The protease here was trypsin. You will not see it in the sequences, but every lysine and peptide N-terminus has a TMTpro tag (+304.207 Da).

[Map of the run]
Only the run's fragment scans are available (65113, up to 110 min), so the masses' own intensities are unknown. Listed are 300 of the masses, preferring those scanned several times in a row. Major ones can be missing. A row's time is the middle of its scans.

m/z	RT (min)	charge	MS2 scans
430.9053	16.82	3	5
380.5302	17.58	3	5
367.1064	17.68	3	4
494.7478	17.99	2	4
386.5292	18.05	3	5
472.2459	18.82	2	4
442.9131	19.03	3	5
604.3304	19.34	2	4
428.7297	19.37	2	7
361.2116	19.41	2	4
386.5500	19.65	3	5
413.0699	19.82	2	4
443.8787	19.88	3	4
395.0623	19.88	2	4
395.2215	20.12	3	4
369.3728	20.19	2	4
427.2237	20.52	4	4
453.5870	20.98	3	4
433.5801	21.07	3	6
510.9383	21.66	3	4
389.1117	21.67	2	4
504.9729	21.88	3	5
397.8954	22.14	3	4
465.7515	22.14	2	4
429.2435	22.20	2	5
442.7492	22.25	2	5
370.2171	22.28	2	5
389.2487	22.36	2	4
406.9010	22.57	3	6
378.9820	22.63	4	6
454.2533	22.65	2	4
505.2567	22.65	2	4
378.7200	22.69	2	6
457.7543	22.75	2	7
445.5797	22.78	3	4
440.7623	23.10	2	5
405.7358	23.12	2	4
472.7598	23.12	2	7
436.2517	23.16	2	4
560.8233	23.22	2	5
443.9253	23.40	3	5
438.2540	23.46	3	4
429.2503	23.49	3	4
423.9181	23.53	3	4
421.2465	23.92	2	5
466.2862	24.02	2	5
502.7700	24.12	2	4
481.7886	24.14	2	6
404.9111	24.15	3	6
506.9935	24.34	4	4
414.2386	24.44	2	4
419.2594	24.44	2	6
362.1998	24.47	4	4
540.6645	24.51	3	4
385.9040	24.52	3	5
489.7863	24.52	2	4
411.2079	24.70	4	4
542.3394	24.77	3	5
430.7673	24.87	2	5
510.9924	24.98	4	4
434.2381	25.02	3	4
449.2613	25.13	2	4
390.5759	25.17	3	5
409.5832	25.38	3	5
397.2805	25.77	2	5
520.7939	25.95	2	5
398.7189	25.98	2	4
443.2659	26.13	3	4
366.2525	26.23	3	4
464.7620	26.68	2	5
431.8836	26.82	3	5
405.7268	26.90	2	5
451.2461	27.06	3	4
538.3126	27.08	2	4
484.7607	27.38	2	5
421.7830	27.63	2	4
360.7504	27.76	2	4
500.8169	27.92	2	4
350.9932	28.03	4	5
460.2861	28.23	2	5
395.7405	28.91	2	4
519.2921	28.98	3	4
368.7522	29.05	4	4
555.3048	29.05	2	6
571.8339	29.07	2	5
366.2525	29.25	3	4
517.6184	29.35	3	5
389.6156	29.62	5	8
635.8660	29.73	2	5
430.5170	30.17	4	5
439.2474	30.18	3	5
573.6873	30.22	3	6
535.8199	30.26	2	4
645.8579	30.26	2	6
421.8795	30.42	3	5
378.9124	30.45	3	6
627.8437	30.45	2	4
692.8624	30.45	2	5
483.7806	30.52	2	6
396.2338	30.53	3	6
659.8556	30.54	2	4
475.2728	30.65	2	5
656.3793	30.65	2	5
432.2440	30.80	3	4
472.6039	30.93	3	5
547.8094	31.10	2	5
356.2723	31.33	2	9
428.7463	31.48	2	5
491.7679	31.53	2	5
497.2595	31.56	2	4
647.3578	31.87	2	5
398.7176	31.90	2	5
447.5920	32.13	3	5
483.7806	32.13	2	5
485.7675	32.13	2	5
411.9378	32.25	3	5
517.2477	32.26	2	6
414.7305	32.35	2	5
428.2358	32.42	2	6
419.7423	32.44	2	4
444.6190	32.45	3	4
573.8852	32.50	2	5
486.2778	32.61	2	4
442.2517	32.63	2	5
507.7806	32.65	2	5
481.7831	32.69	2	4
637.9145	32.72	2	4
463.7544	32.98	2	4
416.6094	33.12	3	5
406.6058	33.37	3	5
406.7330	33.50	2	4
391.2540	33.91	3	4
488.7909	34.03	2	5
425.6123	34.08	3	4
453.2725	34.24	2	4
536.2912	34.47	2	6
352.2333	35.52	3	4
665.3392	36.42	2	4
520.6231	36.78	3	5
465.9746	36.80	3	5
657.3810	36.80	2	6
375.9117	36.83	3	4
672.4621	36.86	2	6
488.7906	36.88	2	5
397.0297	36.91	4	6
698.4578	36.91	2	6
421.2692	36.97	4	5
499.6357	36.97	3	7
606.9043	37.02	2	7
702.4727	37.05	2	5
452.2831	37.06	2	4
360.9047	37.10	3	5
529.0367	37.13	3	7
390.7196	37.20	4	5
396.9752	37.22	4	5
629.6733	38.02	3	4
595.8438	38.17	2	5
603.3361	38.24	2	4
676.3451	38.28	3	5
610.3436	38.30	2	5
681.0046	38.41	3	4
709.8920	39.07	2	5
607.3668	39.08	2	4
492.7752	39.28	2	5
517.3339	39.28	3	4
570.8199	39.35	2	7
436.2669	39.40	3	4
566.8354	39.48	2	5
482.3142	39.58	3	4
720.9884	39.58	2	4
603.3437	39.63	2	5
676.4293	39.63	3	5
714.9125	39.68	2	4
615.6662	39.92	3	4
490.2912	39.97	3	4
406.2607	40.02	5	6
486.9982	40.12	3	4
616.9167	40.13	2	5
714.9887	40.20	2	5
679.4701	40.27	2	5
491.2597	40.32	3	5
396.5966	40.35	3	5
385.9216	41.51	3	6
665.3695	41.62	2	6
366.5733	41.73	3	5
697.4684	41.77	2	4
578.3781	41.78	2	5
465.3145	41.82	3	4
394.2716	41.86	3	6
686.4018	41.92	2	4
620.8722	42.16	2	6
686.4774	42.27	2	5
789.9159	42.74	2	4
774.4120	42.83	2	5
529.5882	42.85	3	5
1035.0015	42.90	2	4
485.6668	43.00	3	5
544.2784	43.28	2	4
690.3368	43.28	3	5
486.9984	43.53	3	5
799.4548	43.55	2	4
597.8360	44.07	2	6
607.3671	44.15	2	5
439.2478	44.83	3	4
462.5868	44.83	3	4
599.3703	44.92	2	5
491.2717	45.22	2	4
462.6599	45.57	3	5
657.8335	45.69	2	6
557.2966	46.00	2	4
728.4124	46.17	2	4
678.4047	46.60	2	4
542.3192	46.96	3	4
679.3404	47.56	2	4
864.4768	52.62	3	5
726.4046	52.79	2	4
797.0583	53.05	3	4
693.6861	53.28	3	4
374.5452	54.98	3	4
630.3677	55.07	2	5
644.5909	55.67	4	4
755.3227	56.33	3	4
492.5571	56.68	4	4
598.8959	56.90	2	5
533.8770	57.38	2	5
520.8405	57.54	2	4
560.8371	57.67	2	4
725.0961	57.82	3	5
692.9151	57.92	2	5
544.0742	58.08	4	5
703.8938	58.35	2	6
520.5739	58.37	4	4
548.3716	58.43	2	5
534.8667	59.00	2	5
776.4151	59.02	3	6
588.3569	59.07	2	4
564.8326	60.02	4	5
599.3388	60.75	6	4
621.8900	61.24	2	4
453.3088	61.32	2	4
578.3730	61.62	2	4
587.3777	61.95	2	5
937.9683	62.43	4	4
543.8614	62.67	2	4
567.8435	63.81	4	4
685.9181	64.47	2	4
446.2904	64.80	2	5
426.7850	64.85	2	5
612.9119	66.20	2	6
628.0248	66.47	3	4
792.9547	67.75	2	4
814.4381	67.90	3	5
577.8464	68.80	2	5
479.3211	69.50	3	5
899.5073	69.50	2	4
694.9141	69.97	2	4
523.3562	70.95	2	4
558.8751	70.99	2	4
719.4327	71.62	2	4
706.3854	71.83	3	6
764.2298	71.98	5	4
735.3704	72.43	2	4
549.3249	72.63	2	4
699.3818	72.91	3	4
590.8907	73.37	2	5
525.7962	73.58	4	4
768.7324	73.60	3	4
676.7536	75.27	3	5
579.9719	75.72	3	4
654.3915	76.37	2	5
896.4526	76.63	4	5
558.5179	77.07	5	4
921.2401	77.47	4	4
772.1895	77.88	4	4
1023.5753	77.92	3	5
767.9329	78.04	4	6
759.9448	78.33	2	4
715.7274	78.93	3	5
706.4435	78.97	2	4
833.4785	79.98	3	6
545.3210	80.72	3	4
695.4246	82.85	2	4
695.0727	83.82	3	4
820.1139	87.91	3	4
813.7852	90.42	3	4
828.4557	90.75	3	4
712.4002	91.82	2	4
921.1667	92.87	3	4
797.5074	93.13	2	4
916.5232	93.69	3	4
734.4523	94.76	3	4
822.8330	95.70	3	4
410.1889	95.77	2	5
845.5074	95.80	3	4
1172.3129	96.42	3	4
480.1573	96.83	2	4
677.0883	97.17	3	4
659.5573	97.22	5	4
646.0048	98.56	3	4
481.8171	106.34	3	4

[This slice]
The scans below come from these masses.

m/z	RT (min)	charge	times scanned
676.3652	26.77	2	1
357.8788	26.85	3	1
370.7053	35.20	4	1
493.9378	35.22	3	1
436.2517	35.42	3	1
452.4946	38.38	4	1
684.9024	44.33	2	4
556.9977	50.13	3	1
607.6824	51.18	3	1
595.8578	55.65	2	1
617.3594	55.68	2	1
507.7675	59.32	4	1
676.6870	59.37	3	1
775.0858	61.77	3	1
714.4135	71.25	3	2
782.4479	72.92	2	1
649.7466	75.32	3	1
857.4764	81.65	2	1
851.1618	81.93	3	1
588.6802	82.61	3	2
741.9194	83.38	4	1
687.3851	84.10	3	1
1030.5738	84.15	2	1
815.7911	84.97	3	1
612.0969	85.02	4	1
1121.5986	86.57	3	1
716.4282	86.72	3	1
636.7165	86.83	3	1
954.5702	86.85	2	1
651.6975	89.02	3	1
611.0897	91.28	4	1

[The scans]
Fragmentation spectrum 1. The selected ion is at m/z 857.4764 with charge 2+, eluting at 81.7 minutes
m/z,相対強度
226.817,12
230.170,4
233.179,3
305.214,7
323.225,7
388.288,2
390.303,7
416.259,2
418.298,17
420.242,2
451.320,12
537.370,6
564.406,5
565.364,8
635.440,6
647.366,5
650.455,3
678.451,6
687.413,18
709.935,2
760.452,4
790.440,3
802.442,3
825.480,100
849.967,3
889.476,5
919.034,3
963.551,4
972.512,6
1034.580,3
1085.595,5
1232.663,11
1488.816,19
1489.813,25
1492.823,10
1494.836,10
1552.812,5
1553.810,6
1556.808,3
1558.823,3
Identified fragments: 416.259 is y4 | 687.413 is y7 +AVT | 802.442 is y8 +D | 889.476 is y9 +S | 418.298 is b1 +L | 565.364 is b2 +F | 678.451 is b3 +L | 825.480 is b4 +M[Oxidation] | 972.512 is y10-CH4SO | 1085.595 is y11-CH4SO | 1232.663 is y12-CH4SO | 963.551 is b6-CH4SO | 1034.580 is b7-CH4SO | 390.303 is a1 | 537.370 is a2 | 650.455 is a3 | 305.214 is tag ion
Potential peptides:
#1 LFLM[Oxidation]SDAVTAGLR (secure)

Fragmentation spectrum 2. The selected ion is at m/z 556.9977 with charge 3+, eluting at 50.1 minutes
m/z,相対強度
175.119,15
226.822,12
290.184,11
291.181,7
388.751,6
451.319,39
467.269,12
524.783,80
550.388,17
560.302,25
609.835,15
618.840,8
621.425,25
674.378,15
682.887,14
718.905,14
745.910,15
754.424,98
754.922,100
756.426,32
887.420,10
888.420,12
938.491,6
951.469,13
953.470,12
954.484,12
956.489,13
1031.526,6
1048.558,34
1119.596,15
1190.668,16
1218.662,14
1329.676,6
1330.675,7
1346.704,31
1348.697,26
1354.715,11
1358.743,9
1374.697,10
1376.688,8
Identified fragments: 451.319 is y1 +K | 550.388 is y2 +V | 621.425 is y3 +A | 467.269 is b5++ | 1048.558 is b6 +D | 524.783 is b6++ | 1119.596 is b7 +A | 560.302 is b7++ | 1218.662 is b8 +V | 609.835 is b8++ | 674.378 is b3-NH3 | 1031.526 is b6-NH3 | 1190.668 is a8
Potential peptides:
#1 RETLEDAVK (secure)

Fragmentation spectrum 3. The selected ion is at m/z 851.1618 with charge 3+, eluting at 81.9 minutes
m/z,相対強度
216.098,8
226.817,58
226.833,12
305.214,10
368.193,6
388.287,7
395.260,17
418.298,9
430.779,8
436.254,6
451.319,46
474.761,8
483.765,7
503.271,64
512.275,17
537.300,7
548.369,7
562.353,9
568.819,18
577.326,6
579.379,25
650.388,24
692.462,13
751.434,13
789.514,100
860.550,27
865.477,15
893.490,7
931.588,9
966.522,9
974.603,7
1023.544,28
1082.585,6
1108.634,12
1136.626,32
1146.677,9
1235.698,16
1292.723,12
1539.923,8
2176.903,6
Identified fragments: 451.319 is y1 +K | 579.379 is y2 +Q | 692.462 is y3 +L | 789.514 is y4 +P | 395.260 is y4++ | 860.550 is y5 +A | 430.779 is y5++ | 931.588 is y6 +A | 1146.677 is y8 +NT | 436.254 is b1 +M | 537.300 is b2 +T | 650.388 is b3 +I | 751.434 is b4 +T | 865.477 is b5 +N | 966.522 is b6 +T | 1023.544 is b7 +G | 1136.626 is b8 +L | 1235.698 is b9 +V | 1292.723 is b10 +G | 562.353 is y2-NH3 | 1108.634 is a8 | 216.098 is int. TN | 305.214 is tag ion
Potential peptides:
#1 MTITNTGLVGINTAAPLQK (secure)

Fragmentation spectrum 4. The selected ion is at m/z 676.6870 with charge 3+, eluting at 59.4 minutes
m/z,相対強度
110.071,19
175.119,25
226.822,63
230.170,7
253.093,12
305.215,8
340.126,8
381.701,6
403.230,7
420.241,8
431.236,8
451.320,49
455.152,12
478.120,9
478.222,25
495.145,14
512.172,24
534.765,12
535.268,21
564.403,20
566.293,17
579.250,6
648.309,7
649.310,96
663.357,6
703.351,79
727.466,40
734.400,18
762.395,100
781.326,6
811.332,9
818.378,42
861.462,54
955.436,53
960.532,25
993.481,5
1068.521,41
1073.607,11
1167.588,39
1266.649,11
Identified fragments: 175.119 is y1 +R | 403.230 is y3 +LD | 566.293 is y4 +Y | 703.351 is y5 +H | 818.378 is y6 +D | 955.436 is y7 +H | 478.222 is y7++ | 1068.521 is y8 +L | 534.765 is y8++ | 1167.588 is y9 +V | 1266.649 is y10 +V | 420.241 is b1 +D | 535.268 is b2 +D | 649.310 is b3 +N | 762.395 is b4 +L | 861.462 is b5 +V | 960.532 is b6 +V | 1073.607 is b7 +L | 663.357 is b9++ +HD | 734.400 is a4 | 253.093 is int. HD | 110.071 is imm H | 305.215 is tag ion
Potential peptides:
#1 DDNLVVLHDHYLDR (secure)

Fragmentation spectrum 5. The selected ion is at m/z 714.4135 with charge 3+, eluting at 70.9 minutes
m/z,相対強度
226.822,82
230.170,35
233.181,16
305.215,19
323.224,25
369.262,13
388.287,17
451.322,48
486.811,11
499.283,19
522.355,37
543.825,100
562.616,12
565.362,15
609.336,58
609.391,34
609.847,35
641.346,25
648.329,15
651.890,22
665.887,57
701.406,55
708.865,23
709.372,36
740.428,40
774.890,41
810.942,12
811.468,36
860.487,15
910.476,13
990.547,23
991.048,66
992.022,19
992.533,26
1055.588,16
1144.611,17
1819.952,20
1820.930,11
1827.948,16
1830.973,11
Identified fragments: 451.322 is y1 +K | 522.355 is y2 +A | 609.391 is y3 +S | 740.428 is y4 +M | 811.468 is y5 +A | 1055.588 is y7 +ML | 369.262 is b1++ +K | 543.825 is b4++ +YAD | 609.336 is b5++ +M | 665.887 is b6++ +L | 701.406 is b7++ +A | 305.215 is tag ion
Potential peptides:
#1 KYADMLAMSAK (secure)

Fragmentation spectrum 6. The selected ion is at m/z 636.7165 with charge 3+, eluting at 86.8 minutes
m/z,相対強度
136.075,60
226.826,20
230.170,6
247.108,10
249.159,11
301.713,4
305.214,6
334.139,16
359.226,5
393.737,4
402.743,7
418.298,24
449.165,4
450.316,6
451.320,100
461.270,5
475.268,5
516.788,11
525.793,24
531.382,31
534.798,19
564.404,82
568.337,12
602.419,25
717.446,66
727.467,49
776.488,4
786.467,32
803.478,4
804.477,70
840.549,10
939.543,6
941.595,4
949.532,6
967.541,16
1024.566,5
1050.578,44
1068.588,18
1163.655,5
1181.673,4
Identified fragments: 451.320 is y1 +K | 564.404 is y2 +L | 727.467 is y3 +Y | 840.549 is y4 +L | 941.595 is y5 +T | 418.298 is b1 +L | 531.382 is b2 +L | 602.419 is b3 +A | 717.446 is b4 +D | 804.477 is b5 +S | 967.541 is b6 +Y | 1068.588 is b7 +T | 1181.673 is b8 +L | 786.467 is b5-H2O | 949.532 is b6-H2O | 1050.578 is b7-H2O | 1163.655 is b8-H2O | 776.488 is a5 | 939.543 is a6 | 136.075 is imm Y | 305.214 is tag ion
Potential peptides:
#1 LLADSYTLYLK (secure)

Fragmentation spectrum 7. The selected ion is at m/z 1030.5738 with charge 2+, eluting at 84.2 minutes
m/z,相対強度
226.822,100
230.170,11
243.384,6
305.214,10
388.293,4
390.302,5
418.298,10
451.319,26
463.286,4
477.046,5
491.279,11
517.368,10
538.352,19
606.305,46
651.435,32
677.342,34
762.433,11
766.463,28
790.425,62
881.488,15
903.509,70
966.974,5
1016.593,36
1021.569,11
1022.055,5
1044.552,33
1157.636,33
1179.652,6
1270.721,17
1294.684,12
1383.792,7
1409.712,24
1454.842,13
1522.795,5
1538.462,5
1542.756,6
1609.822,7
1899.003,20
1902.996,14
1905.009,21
Identified fragments: 451.319 is y1 +K | 538.352 is y2 +S | 651.435 is y3 +L | 766.463 is y4 +D | 881.488 is y5 +D | 1044.552 is y6 +Y | 1157.636 is y7 +I | 1270.721 is y8 +I | 1383.792 is y9 +L | 1454.842 is y10 +A | 491.279 is b2 +GE | 606.305 is b3 +D | 677.342 is b4 +A | 790.425 is b5 +L | 903.509 is b6 +I | 1016.593 is b7 +I | 1179.652 is b8 +Y | 1294.684 is b9 +D | 1409.712 is b10 +D | 1522.795 is b11 +L | 1609.822 is b12 +S | 463.286 is a2 | 762.433 is a5 | 1021.569 is p-H2O++ | 1022.055 is p-NH3++ | 305.214 is tag ion
Potential peptides:
#1 GEDALIIYDDLSK (secure)

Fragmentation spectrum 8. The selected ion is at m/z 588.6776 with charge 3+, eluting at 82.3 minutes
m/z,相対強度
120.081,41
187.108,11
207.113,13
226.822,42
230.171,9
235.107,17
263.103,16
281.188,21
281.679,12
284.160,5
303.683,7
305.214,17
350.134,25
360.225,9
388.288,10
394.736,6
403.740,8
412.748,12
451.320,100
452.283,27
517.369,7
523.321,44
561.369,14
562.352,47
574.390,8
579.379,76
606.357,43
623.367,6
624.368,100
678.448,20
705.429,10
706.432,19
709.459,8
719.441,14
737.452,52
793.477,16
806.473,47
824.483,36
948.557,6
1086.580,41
Identified fragments: 451.320 is y1 +K | 579.379 is y2 +Q | 678.448 is y3 +V | 793.477 is y4 +D | 452.283 is b1 +F | 523.321 is b2 +A | 624.368 is b3 +T | 737.452 is b4 +L | 824.483 is b5 +S | 1086.580 is b7 +FD | 561.369 is y2-H2O | 562.352 is y2-NH3 | 281.679 is y2-NH3++ | 606.357 is b3-H2O | 719.441 is b4-H2O | 806.473 is b5-H2O | 709.459 is a4 | 207.113 is int. SF-CO | 235.107 is int. SF | 263.103 is int. FD | 350.134 is int. SFD | 120.081 is imm F | 305.214 is tag ion
Potential peptides:
#1 FATLSFDVQK (secure)

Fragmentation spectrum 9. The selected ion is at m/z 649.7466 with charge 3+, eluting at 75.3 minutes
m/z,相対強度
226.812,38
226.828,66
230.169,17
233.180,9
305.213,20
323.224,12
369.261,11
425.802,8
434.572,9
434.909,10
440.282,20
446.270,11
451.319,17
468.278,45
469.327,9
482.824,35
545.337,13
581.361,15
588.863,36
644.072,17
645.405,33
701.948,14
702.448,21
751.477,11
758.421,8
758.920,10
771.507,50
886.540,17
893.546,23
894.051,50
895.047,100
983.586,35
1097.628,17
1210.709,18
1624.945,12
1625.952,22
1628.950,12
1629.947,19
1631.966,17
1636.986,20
Identified fragments: 446.270 is y4 | 545.337 is y5 +V | 771.507 is y7 +LI | 886.540 is y8 +D | 983.586 is y9 +P | 1097.628 is y10 +N | 1210.709 is y11 +L | 369.261 is b1++ +K | 425.802 is b2++ +L | 482.824 is b3++ +N | 588.863 is b5++ +PD | 645.405 is b6++ +L | 701.948 is b7++ +I | 751.477 is b8++ +V | 644.072 is p-NH3+++ | 305.213 is tag ion | 702.448 is b7++ iso1
Potential peptides:
#1 KLNPDLIVLGTR (secure)

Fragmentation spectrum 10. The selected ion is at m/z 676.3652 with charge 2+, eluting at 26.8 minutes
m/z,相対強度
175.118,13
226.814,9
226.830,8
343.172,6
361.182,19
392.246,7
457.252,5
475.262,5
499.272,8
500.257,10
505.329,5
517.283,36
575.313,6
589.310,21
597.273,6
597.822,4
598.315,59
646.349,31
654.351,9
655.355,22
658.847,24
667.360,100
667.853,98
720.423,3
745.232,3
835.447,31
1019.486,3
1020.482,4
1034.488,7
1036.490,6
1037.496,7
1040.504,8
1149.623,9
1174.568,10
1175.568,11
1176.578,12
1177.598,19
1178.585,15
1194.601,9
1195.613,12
Identified fragments: 175.118 is y1 +R | 361.182 is y3 +GE | 517.283 is y4 +R | 392.246 is b1 +S | 505.329 is b2 +L | 720.423 is b4 +TN | 835.447 is b5 +D | 589.310 is b8++ +RGE | 343.172 is y3-H2O | 499.272 is y4-H2O | 500.257 is y4-NH3 | 667.360 is p-H2O++ | 667.853 is p-NH3++
Potential peptides:
#1 SLTNDRGER (secure)

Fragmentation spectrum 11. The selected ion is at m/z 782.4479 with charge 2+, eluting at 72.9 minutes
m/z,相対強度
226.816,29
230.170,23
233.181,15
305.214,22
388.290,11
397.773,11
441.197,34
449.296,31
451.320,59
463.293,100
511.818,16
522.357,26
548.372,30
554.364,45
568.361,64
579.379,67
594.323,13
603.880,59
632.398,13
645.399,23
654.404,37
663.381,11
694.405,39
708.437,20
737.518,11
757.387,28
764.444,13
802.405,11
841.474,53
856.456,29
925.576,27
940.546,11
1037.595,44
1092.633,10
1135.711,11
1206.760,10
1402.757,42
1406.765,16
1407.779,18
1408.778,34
Identified fragments: 451.320 is y1 +K | 522.357 is y2 +A | 708.437 is y3 +W | 594.323 is b3 +ASM | 757.387 is b4 +Y | 856.456 is b5 +V | 305.214 is tag ion
Potential peptides:
#1 ASMYVWAK (secure)

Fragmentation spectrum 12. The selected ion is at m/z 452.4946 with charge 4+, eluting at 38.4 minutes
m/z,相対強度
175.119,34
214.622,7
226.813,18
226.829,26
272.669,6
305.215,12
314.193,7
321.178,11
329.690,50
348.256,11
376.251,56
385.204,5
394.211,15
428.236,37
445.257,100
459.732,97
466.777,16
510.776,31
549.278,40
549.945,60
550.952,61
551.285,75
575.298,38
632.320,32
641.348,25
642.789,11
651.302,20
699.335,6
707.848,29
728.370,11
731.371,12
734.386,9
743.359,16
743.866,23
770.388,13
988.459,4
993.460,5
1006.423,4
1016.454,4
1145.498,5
Identified fragments: 175.119 is y1 +R | 272.669 is y4++ +VNR | 329.690 is y5++ +N | 394.211 is y6++ +E | 459.732 is y7++ +M | 376.251 is b1 +A | 510.776 is b6++ | 575.298 is b7++ +E | 632.320 is b8++ +N | 314.193 is y2-NH3 | 428.236 is y3-NH3 | 214.622 is y3-NH3++ | 641.348 is y5-NH3 | 321.178 is y5-NH3++ | 770.388 is y6-NH3 | 385.204 is y6-H2O++ | 1016.454 is y8-NH3 | 1145.498 is y9-NH3 | 651.302 is y10-NH3++ | 707.848 is y11-NH3++ | 348.256 is a1 | 305.215 is tag ion
Potential peptides:
#1 AIREDMENVNRR (secure)

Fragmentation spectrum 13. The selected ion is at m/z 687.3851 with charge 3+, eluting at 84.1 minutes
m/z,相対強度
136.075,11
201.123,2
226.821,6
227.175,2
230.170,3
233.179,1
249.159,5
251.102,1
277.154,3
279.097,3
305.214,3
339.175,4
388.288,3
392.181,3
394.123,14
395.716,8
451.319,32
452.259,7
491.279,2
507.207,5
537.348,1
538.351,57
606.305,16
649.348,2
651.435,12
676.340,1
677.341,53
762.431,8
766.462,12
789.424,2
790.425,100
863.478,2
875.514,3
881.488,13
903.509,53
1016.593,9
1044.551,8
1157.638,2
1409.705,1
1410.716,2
The same neutral mass as scan 7, in a different charge state and at about the same time. Recurring here: that scan's b10, y1, y2, y3, y4, y5, y6 and y7.
Identified fragments: 451.319 is y1 +K | 538.351 is y2 +S | 651.435 is y3 +L | 766.462 is y4 +D | 881.488 is y5 +D | 1044.551 is y6 +Y | 1157.638 is y7 +I | 491.279 is b2 +GE | 606.305 is b3 +D | 677.341 is b4 +A | 790.425 is b5 +L | 903.509 is b6 +I | 1016.593 is b7 +I | 1409.705 is b10 +YDD | 863.478 is y5-H2O | 649.348 is a4 | 762.431 is a5 | 875.514 is a6 | 201.123 is int. LS | 227.175 is int. LI | 249.159 is int. IY-CO | 251.102 is int. YD-CO | 277.154 is int. IY | 279.097 is int. YD | 392.181 is int. IYD | 394.123 is int. YDD | 507.207 is int. IYDD | 136.075 is imm Y | 305.214 is tag ion | 1410.716 is b10 iso1
Potential peptides:
#1 GEDALIIYDDLSK (secure)

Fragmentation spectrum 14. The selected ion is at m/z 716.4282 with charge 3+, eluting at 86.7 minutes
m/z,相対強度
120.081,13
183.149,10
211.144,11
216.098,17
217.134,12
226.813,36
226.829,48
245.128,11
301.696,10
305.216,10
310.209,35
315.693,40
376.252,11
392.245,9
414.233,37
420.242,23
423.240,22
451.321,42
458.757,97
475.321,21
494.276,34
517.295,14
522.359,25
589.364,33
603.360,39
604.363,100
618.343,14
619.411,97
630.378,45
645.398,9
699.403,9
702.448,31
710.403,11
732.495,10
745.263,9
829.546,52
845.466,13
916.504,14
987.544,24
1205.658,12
Identified fragments: 451.321 is y1 +K | 522.359 is y2 +A | 619.411 is y3 +P | 310.209 is y3++ | 732.495 is y4 +L | 829.546 is y5 +P | 420.242 is b1 +D | 517.295 is b2 +P | 630.378 is b3 +I | 845.466 is b5 +SQ | 916.504 is b6 +A | 987.544 is b7 +A | 1205.658 is b9 +FA | 301.696 is y3-NH3++ | 699.403 is b4-H2O | 392.245 is a1 | 183.149 is int. PI-CO | 211.144 is int. PI | 216.098 is int. SQ | 120.081 is imm F | 305.216 is tag ion
Potential peptides:
#1 DPISQAAFALPLPAK (secure)

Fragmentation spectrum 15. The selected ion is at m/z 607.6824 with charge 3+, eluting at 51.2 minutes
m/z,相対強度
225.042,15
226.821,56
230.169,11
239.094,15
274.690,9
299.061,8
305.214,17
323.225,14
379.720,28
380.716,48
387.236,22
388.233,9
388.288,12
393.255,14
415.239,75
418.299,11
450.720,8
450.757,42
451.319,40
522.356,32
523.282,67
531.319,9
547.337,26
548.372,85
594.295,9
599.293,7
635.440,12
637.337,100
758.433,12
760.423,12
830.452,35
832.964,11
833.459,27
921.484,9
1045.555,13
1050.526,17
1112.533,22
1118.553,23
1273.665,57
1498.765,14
Identified fragments: 451.319 is y1 +K | 548.372 is y2 +P | 274.690 is y2++ | 760.423 is b4 | 380.716 is b4++ | 1045.555 is b7 +AVD | 523.282 is b7++ | 1273.665 is b9 +LD | 637.337 is b9++ | 305.214 is tag ion
Potential peptides:
#1 SRPDAVDLDPK (probable)

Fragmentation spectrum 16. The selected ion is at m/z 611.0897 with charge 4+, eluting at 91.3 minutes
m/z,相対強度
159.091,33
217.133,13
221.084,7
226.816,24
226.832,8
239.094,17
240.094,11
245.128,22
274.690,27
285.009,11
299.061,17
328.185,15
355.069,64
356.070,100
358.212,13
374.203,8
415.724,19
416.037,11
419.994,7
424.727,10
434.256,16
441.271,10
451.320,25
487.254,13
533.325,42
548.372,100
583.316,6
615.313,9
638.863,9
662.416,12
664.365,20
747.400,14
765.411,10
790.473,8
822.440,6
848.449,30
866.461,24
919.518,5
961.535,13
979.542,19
Identified fragments: 451.320 is y1 +K | 548.372 is y2 +P | 274.690 is y2++ | 662.416 is y3 +N | 790.473 is y4 +Q | 919.518 is y5 +E | 638.863 is y8++ +PFL | 434.256 is b1 +E | 533.325 is b2 +V | 664.365 is b3 +M | 765.411 is b4 +T | 866.461 is b5 +T | 979.542 is b6 +L | 747.400 is b4-H2O | 848.449 is b5-H2O | 961.535 is b6-H2O | 217.133 is int. PF-CO | 245.128 is int. PF | 358.212 is int. PFL | 487.254 is int. PFLE | 615.313 is int. PFLEQ | 159.091 is imm W
Potential peptides:
#1 EVMTTLWPFLEQNPK (secure)

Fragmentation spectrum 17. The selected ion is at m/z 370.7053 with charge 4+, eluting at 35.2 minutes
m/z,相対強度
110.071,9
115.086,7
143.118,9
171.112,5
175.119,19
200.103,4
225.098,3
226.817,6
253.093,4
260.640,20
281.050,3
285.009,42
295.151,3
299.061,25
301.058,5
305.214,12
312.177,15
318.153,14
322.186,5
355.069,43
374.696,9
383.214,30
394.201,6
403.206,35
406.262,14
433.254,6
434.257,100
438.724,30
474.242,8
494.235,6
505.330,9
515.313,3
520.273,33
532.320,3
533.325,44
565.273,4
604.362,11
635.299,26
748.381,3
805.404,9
Identified fragments: 175.119 is y1 +R | 312.177 is y2 +H | 383.214 is y3 +A | 520.273 is y4 +H | 260.640 is y4++ | 635.299 is y5 +D | 318.153 is y5++ | 748.381 is y6 +L | 374.696 is y6++ | 805.404 is y7 +G | 403.206 is y7++ | 438.724 is y8++ +A | 474.242 is y9++ +A | 434.257 is b1 +E | 533.325 is b2 +V | 604.362 is b3 +A | 295.151 is y2-NH3 | 394.201 is y7-H2O++ | 515.313 is b2-H2O | 406.262 is a1 | 505.330 is a2 | 143.118 is int. VA-CO | 171.112 is int. VA | 200.103 is int. AAG | 225.098 is int. DH-CO | 253.093 is int. DH | 110.071 is imm H | 305.214 is tag ion
Potential peptides:
#1 EVAAGLDHAHR (secure)

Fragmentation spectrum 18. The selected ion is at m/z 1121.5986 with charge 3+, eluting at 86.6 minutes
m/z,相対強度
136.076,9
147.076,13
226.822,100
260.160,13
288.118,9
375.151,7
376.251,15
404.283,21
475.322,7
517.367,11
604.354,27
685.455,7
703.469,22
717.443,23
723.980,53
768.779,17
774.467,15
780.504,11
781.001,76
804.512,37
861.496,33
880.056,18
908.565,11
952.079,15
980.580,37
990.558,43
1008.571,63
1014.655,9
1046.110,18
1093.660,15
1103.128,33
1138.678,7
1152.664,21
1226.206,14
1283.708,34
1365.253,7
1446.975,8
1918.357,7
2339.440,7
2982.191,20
Identified fragments: 147.076 is y1 +Q | 260.160 is y2 +I | 404.283 is b1 +V | 517.367 is b2 +L | 703.469 is b4 +SV | 804.512 is b5 +T | 1014.655 is b7 +PI | 723.980 is b8++ +K | 781.001 is b9++ +N | 880.056 is b11++ +PT | 908.565 is b12++ +G | 952.079 is b13++ +S | 980.580 is b14++ +G | 1046.110 is b15++ +M | 1103.128 is b16++ +N | 1152.664 is b17++ +V | 1226.206 is b18++ +F | 1283.708 is b19++ +D | 1365.253 is b20++ +Y | 685.455 is b4-H2O | 288.118 is int. SEA | 375.151 is int. SSEA | 136.076 is imm Y
Potential peptides:
#1 VLSVTPIKNPTGSGMNVFDYSSEAIQ (secure)

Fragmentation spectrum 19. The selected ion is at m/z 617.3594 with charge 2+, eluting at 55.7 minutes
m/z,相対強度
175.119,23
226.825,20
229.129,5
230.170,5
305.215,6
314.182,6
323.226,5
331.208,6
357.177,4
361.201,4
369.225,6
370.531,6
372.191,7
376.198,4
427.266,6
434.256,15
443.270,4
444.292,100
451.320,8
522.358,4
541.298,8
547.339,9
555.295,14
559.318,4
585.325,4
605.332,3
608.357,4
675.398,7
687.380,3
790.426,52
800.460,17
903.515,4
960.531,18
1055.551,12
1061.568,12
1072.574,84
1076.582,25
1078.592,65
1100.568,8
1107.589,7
Identified fragments: 175.119 is y1 +R | 331.208 is y3 +GV | 444.292 is y4 +I | 559.318 is y5 +D | 687.380 is y6 +Q | 800.460 is y7 +L | 434.256 is b1 +E | 547.339 is b2 +L | 675.398 is b3 +Q | 790.426 is b4 +D | 903.515 is b5 +I | 960.531 is b6 +G | 314.182 is y3-NH3 | 427.266 is y4-NH3 | 608.357 is p-H2O++ | 357.177 is int. LQD | 305.215 is tag ion
Potential peptides:
#1 ELQDIGVR (secure)

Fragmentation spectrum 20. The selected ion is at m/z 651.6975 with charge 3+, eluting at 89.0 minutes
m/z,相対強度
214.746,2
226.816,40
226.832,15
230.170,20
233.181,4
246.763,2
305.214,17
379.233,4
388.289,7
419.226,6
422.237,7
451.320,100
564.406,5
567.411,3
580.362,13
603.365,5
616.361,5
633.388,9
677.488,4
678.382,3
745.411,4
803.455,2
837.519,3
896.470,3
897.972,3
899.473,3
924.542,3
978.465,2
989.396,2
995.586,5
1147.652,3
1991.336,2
Identified fragments: -
Potential peptides: unidentified

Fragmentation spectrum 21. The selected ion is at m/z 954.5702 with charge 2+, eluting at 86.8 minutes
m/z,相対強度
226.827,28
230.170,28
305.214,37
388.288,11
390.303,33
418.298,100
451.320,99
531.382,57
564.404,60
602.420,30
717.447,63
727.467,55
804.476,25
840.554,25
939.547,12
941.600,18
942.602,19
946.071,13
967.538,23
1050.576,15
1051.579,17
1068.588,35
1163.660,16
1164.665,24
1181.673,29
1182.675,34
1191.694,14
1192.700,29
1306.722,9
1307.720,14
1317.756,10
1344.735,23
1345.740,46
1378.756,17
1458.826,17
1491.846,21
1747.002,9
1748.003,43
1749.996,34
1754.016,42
Same neutral mass as scan 6, in a different charge state and at about the same time. Recurring here: scan 6's b6, b7, b8, y1, y2, y3, y4 and y5.
Identified fragments: 451.320 is y1 +K | 564.404 is y2 +L | 727.467 is y3 +Y | 840.554 is y4 +L | 941.600 is y5 +T | 1191.694 is y7 +SY | 1306.722 is y8 +D | 418.298 is b1 +L | 531.382 is b2 +L | 602.420 is b3 +A | 717.447 is b4 +D | 804.476 is b5 +S | 967.538 is b6 +Y | 1068.588 is b7 +T | 1181.673 is b8 +L | 1344.735 is b9 +Y | 1050.576 is b7-H2O | 1163.660 is b8-H2O | 390.303 is a1 | 939.547 is a6 | 305.214 is tag ion | 942.602 is y5 iso1 | 1051.579 is b7-H2O iso1 | 1182.675 is b8 iso1 | 1307.720 is y8 iso1
Potential peptides:
#1 LLADSYTLYLK (secure)

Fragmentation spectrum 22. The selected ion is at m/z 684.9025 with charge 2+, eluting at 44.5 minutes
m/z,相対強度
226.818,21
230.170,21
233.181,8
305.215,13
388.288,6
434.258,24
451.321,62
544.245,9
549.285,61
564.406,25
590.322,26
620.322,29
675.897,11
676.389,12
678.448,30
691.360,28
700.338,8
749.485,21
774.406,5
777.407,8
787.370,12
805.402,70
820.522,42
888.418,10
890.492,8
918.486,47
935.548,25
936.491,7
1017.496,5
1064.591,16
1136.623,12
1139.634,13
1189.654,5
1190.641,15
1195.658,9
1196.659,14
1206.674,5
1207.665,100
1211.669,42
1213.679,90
Identified fragments: 451.321 is y1 +K | 564.406 is y2 +I | 678.448 is y3 +N | 749.485 is y4 +A | 820.522 is y5 +A | 935.548 is y6 +N[Deamidated] | 434.258 is b1 +E | 549.285 is b2 +N[Deamidated] | 620.322 is b3 +A | 691.360 is b4 +A | 805.402 is b5 +N | 918.486 is b6 +I | 777.407 is a5 | 890.492 is a6 | 675.897 is p-H2O++ | 676.389 is p-NH3++ | 305.215 is tag ion
Potential peptides:
#1 EN[Deamidated]AANIK (secure)

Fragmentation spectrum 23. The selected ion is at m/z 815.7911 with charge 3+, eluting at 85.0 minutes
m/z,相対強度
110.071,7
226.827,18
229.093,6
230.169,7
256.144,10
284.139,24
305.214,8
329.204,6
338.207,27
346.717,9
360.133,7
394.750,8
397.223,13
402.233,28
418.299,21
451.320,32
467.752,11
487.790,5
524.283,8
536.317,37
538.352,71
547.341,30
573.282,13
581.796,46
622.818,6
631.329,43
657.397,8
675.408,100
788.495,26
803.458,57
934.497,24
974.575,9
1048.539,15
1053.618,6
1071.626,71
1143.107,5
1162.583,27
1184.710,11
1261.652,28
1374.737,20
Identified fragments: 451.320 is y1 +K | 538.352 is y2 +S | 338.207 is y3++ +H | 788.495 is y4 +L | 394.750 is y4++ | 974.575 is y5 +W | 487.790 is y5++ | 1071.626 is y6 +P | 536.317 is y6++ | 1184.710 is y7 +L | 418.299 is b1 +L | 547.341 is b2 +E | 803.458 is b4 +QQ | 934.497 is b5 +M | 1048.539 is b6 +N | 1162.583 is b7 +N | 1261.652 is b8 +V | 1374.737 is b9 +L | 657.397 is y3-H2O | 329.204 is y3-H2O++ | 1053.618 is y6-H2O | 229.093 is int. NN | 256.144 is int. PW-CO | 284.139 is int. PW | 360.133 is int. MNN | 397.223 is int. LPW | 110.071 is imm H | 305.214 is tag ion
Potential peptides:
#1 LEQQMNNVLPWLHSK (secure)

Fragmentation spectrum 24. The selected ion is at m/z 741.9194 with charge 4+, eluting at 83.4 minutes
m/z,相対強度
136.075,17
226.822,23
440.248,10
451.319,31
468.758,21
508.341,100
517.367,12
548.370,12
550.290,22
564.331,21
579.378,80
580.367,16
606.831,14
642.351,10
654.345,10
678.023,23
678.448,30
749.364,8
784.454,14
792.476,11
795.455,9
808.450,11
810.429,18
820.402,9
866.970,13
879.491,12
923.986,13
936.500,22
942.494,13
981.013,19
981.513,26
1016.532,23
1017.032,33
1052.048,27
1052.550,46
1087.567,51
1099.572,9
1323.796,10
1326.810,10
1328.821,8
Identified fragments: 451.319 is y1 +K | 508.341 is y2 +G | 579.378 is y3 +A | 678.448 is y4 +V | 564.331 is b3 +TAS | 808.450 is b5 +PF | 879.491 is b6 +A | 1099.572 is b8 +GY | 810.429 is b13++ | 866.970 is b14++ +I | 923.986 is b15++ +N | 981.013 is b16++ +N | 1016.532 is b17++ +A | 1052.048 is b18++ +A | 1087.567 is b19++ +A | 136.075 is imm Y | 981.513 is b16++ iso1 | 1017.032 is b17++ iso1 | 1052.550 is b18++ iso1
Potential peptides:
#1 TASPFAGYLAQAHINNAAAIVAGK (secure)

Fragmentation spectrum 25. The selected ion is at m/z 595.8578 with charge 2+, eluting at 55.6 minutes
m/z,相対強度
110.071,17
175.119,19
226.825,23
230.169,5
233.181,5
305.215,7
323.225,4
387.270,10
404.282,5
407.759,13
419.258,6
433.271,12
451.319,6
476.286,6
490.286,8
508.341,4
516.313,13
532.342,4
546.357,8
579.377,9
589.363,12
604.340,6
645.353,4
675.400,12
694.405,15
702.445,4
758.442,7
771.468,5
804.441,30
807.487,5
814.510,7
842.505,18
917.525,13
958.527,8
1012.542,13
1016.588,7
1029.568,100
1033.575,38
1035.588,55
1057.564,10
Identified fragments: 175.119 is y1 +R | 387.270 is y3 +LV | 516.313 is y4 +E | 645.353 is y5 +E | 758.442 is y6 +I | 433.271 is b1 +Q | 546.357 is b2 +I | 675.400 is b3 +E | 804.441 is b4 +E | 917.525 is b5 +L | 1016.588 is b6 +V | 305.215 is tag ion
Potential peptides:
#1 QIEELVR (uncertain)
#2 QIEEIVR (outside chance)
These differ only by I and L, which have the same mass.

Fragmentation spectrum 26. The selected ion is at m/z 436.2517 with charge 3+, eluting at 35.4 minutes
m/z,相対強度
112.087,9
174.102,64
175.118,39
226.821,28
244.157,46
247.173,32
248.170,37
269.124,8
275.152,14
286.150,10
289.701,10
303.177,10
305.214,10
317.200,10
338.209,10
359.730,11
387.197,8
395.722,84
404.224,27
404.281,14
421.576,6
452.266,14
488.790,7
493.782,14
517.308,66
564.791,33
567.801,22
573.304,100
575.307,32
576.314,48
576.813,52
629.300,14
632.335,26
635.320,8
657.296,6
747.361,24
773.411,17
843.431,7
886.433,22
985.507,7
Identified fragments: 175.118 is y1 +R | 303.177 is y2 +Q | 404.224 is y3 +T | 517.308 is y4 +L | 632.335 is y5 +D | 747.361 is y6 +D | 404.281 is b1 +V | 338.209 is b3++ +RD | 395.722 is b4++ +D | 452.266 is b5++ +L | 286.150 is y2-NH3 | 387.197 is y3-NH3 | 886.433 is y7-NH3 | 773.411 is b4-NH3 | 493.782 is b6-H2O++ | 112.087 is imm R-NH3 | 305.214 is tag ion
Potential peptides:
#1 VRDDLTQR (secure)

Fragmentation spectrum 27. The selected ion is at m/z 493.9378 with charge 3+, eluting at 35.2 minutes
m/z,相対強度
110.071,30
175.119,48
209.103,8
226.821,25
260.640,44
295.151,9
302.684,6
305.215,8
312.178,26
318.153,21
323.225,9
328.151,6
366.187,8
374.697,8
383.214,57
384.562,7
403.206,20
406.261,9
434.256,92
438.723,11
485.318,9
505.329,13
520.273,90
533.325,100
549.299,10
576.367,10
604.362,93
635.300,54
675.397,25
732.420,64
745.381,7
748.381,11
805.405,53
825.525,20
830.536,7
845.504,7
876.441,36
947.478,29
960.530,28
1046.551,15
The same neutral mass as scan 17, in a different charge state and at about the same time. Shared peaks include that scan's y4++, y5, y5++, y6, y6++, y7, y7++ and y8++.
Identified fragments: 175.119 is y1 +R | 312.178 is y2 +H | 383.214 is y3 +A | 520.273 is y4 +H | 260.640 is y4++ | 635.300 is y5 +D | 318.153 is y5++ | 748.381 is y6 +L | 374.697 is y6++ | 805.405 is y7 +G | 403.206 is y7++ | 876.441 is y8 +A | 438.723 is y8++ | 947.478 is y9 +A | 1046.551 is y10 +V | 434.256 is b1 +E | 533.325 is b2 +V | 604.362 is b3 +A | 675.397 is b4 +A | 732.420 is b5 +G | 845.504 is b6 +L | 960.530 is b7 +D | 549.299 is b8++ +H | 295.151 is y2-NH3 | 366.187 is y3-NH3 | 406.261 is a1 | 505.329 is a2 | 576.367 is a3 | 209.103 is int. HA | 110.071 is imm H | 305.215 is tag ion
Potential peptides:
#1 EVAAGLDHAHR (secure)

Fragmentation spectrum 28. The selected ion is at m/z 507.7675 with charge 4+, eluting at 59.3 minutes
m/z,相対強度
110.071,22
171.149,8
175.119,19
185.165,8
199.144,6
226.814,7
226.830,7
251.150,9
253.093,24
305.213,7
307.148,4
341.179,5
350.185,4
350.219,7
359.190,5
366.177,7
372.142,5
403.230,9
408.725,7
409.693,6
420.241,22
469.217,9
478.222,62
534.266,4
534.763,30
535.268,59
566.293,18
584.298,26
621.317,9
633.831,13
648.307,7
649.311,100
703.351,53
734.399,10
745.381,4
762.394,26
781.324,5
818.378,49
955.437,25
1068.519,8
Same neutral mass as scan 4, at another charge and at about the same time. Recurring here: that scan's y3, y4, y5, y6, y7, y7++, y8 and y8++.
Identified fragments: 175.119 is y1 +R | 403.230 is y3 +LD | 566.293 is y4 +Y | 703.351 is y5 +H | 818.378 is y6 +D | 409.693 is y6++ | 955.437 is y7 +H | 478.222 is y7++ | 1068.519 is y8 +L | 534.763 is y8++ | 584.298 is y9++ +V | 633.831 is y10++ +V | 420.241 is b1 +D | 535.268 is b2 +D | 649.311 is b3 +N | 762.394 is b4 +L | 469.217 is y7-H2O++ | 621.317 is a3 | 734.399 is a4 | 171.149 is int. VV-CO | 199.144 is int. VV | 251.150 is int. LH | 253.093 is int. HD | 350.219 is int. VLH | 366.177 is int. LHD | 110.071 is imm H | 305.213 is tag ion
Potential peptides:
#1 DDNLVVLHDHYLDR (secure)

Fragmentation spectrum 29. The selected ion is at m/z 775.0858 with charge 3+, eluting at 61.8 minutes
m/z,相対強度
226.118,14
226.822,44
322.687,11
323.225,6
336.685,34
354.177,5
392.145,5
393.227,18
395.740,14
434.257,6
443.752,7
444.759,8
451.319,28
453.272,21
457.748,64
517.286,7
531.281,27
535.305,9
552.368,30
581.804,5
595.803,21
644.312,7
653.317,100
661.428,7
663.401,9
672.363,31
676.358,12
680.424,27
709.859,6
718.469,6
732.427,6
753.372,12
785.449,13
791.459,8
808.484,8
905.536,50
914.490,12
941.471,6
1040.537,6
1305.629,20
Identified fragments: 451.319 is y1 +K | 552.368 is y2 +T | 680.424 is y3 +Q | 808.484 is y4 +Q | 905.536 is y5 +P | 453.272 is y5++ | 434.257 is b1 +E | 535.305 is b2 +T | 672.363 is b3 +H | 336.685 is b3++ | 785.449 is b4 +I | 393.227 is b4++ | 914.490 is b5 +E | 457.748 is b5++ | 531.281 is b6++ +F | 595.803 is b7++ +E | 1305.629 is b8 +D | 653.317 is b8++ | 709.859 is b9++ +L | 663.401 is y3-NH3 | 791.459 is y4-NH3 | 395.740 is y4-H2O++ | 444.759 is y5-NH3++ | 644.312 is b8-H2O++ | 226.118 is int. PQ | 354.177 is int. PQQ | 392.145 is int. FED
Potential peptides:
#1 ETHIEFEDLPQQTK (secure)

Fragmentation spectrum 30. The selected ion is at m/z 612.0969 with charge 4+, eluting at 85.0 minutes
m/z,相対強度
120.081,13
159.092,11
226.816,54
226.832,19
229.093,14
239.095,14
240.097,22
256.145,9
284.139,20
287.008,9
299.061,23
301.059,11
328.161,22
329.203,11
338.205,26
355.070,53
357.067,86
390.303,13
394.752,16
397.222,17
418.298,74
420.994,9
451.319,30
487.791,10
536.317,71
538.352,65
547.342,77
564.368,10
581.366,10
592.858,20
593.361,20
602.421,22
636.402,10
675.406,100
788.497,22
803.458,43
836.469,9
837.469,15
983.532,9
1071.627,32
Same neutral mass as scan 23, in a different charge state and at about the same time. Recurring here: that scan's y1, y2, y3++, y4, y4++, y5++, y6 and y6++.
Identified fragments: 451.319 is y1 +K | 538.352 is y2 +S | 338.205 is y3++ +H | 788.497 is y4 +L | 394.752 is y4++ | 487.791 is y5++ +W | 1071.627 is y6 +P | 536.317 is y6++ | 592.858 is y7++ +L | 418.298 is b1 +L | 547.342 is b2 +E | 675.406 is b3 +Q | 803.458 is b4 +Q | 329.203 is y3-H2O++ | 390.303 is a1 | 229.093 is int. NN | 256.145 is int. PW-CO | 284.139 is int. PW | 328.161 is int. NNV | 397.222 is int. LPW | 159.092 is imm W | 593.361 is y7++ iso1
Potential peptides:
#1 LEQQMNNVLPWLHSK (secure)

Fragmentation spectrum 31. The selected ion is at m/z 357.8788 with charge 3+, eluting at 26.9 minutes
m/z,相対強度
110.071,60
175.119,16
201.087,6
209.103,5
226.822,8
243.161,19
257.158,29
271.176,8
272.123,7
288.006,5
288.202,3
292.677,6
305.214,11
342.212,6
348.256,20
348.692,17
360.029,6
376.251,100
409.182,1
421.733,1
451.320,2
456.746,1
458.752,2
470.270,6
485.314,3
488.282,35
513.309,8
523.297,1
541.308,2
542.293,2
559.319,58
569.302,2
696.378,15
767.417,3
Identified fragments: 175.119 is y1 +R | 288.202 is y2 +L | 488.282 is y4 +EA | 559.319 is y5 +A | 696.378 is y6 +H | 348.692 is y6++ | 376.251 is b1 +A | 513.309 is b2 +H | 257.158 is b2++ | 292.677 is b3++ +A | 271.176 is y2-NH3 | 342.212 is y3-NH3 | 470.270 is y4-H2O | 541.308 is y5-H2O | 542.293 is y5-NH3 | 348.256 is a1 | 485.314 is a2 | 201.087 is int. AE | 209.103 is int. HA | 272.123 is int. AEA | 409.182 is int. HAEA | 110.071 is imm H | 305.214 is tag ion
Potential peptides:
#1 AHAEALR (secure)

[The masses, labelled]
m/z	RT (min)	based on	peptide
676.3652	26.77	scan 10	SLTNDRGER
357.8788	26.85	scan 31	AHAEALR
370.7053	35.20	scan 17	EVAAGLDHAHR
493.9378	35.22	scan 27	EVAAGLDHAHR
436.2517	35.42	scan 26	VRDDLTQR
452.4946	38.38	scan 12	AIREDMENVNRR
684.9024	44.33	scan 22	EN[Deamidated]AANIK
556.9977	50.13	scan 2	RETLEDAVK
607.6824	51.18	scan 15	SRPDAVDLDPK
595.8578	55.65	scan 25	QIEELVR (I or L uncertain)
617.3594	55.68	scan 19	ELQDIGVR
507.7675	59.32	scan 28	DDNLVVLHDHYLDR
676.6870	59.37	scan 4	DDNLVVLHDHYLDR
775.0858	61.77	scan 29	ETHIEFEDLPQQTK
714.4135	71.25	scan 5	KYADMLAMSAK
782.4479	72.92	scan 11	ASMYVWAK
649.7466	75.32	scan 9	KLNPDLIVLGTR
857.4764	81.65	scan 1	LFLM[Oxidation]SDAVTAGLR
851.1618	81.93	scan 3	MTITNTGLVGINTAAPLQK
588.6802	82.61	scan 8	FATLSFDVQK
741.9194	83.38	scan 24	TASPFAGYLAQAHINNAAAIVAGK
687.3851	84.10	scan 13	GEDALIIYDDLSK
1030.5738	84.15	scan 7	GEDALIIYDDLSK
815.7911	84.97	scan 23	LEQQMNNVLPWLHSK
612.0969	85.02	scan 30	LEQQMNNVLPWLHSK
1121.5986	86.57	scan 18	VLSVTPIKNPTGSGMNVFDYSSEAIQ
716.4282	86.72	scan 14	DPISQAAFALPLPAK
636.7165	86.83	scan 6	LLADSYTLYLK
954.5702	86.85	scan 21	LLADSYTLYLK
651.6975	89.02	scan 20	unknown
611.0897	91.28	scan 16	EVMTTLWPFLEQNPK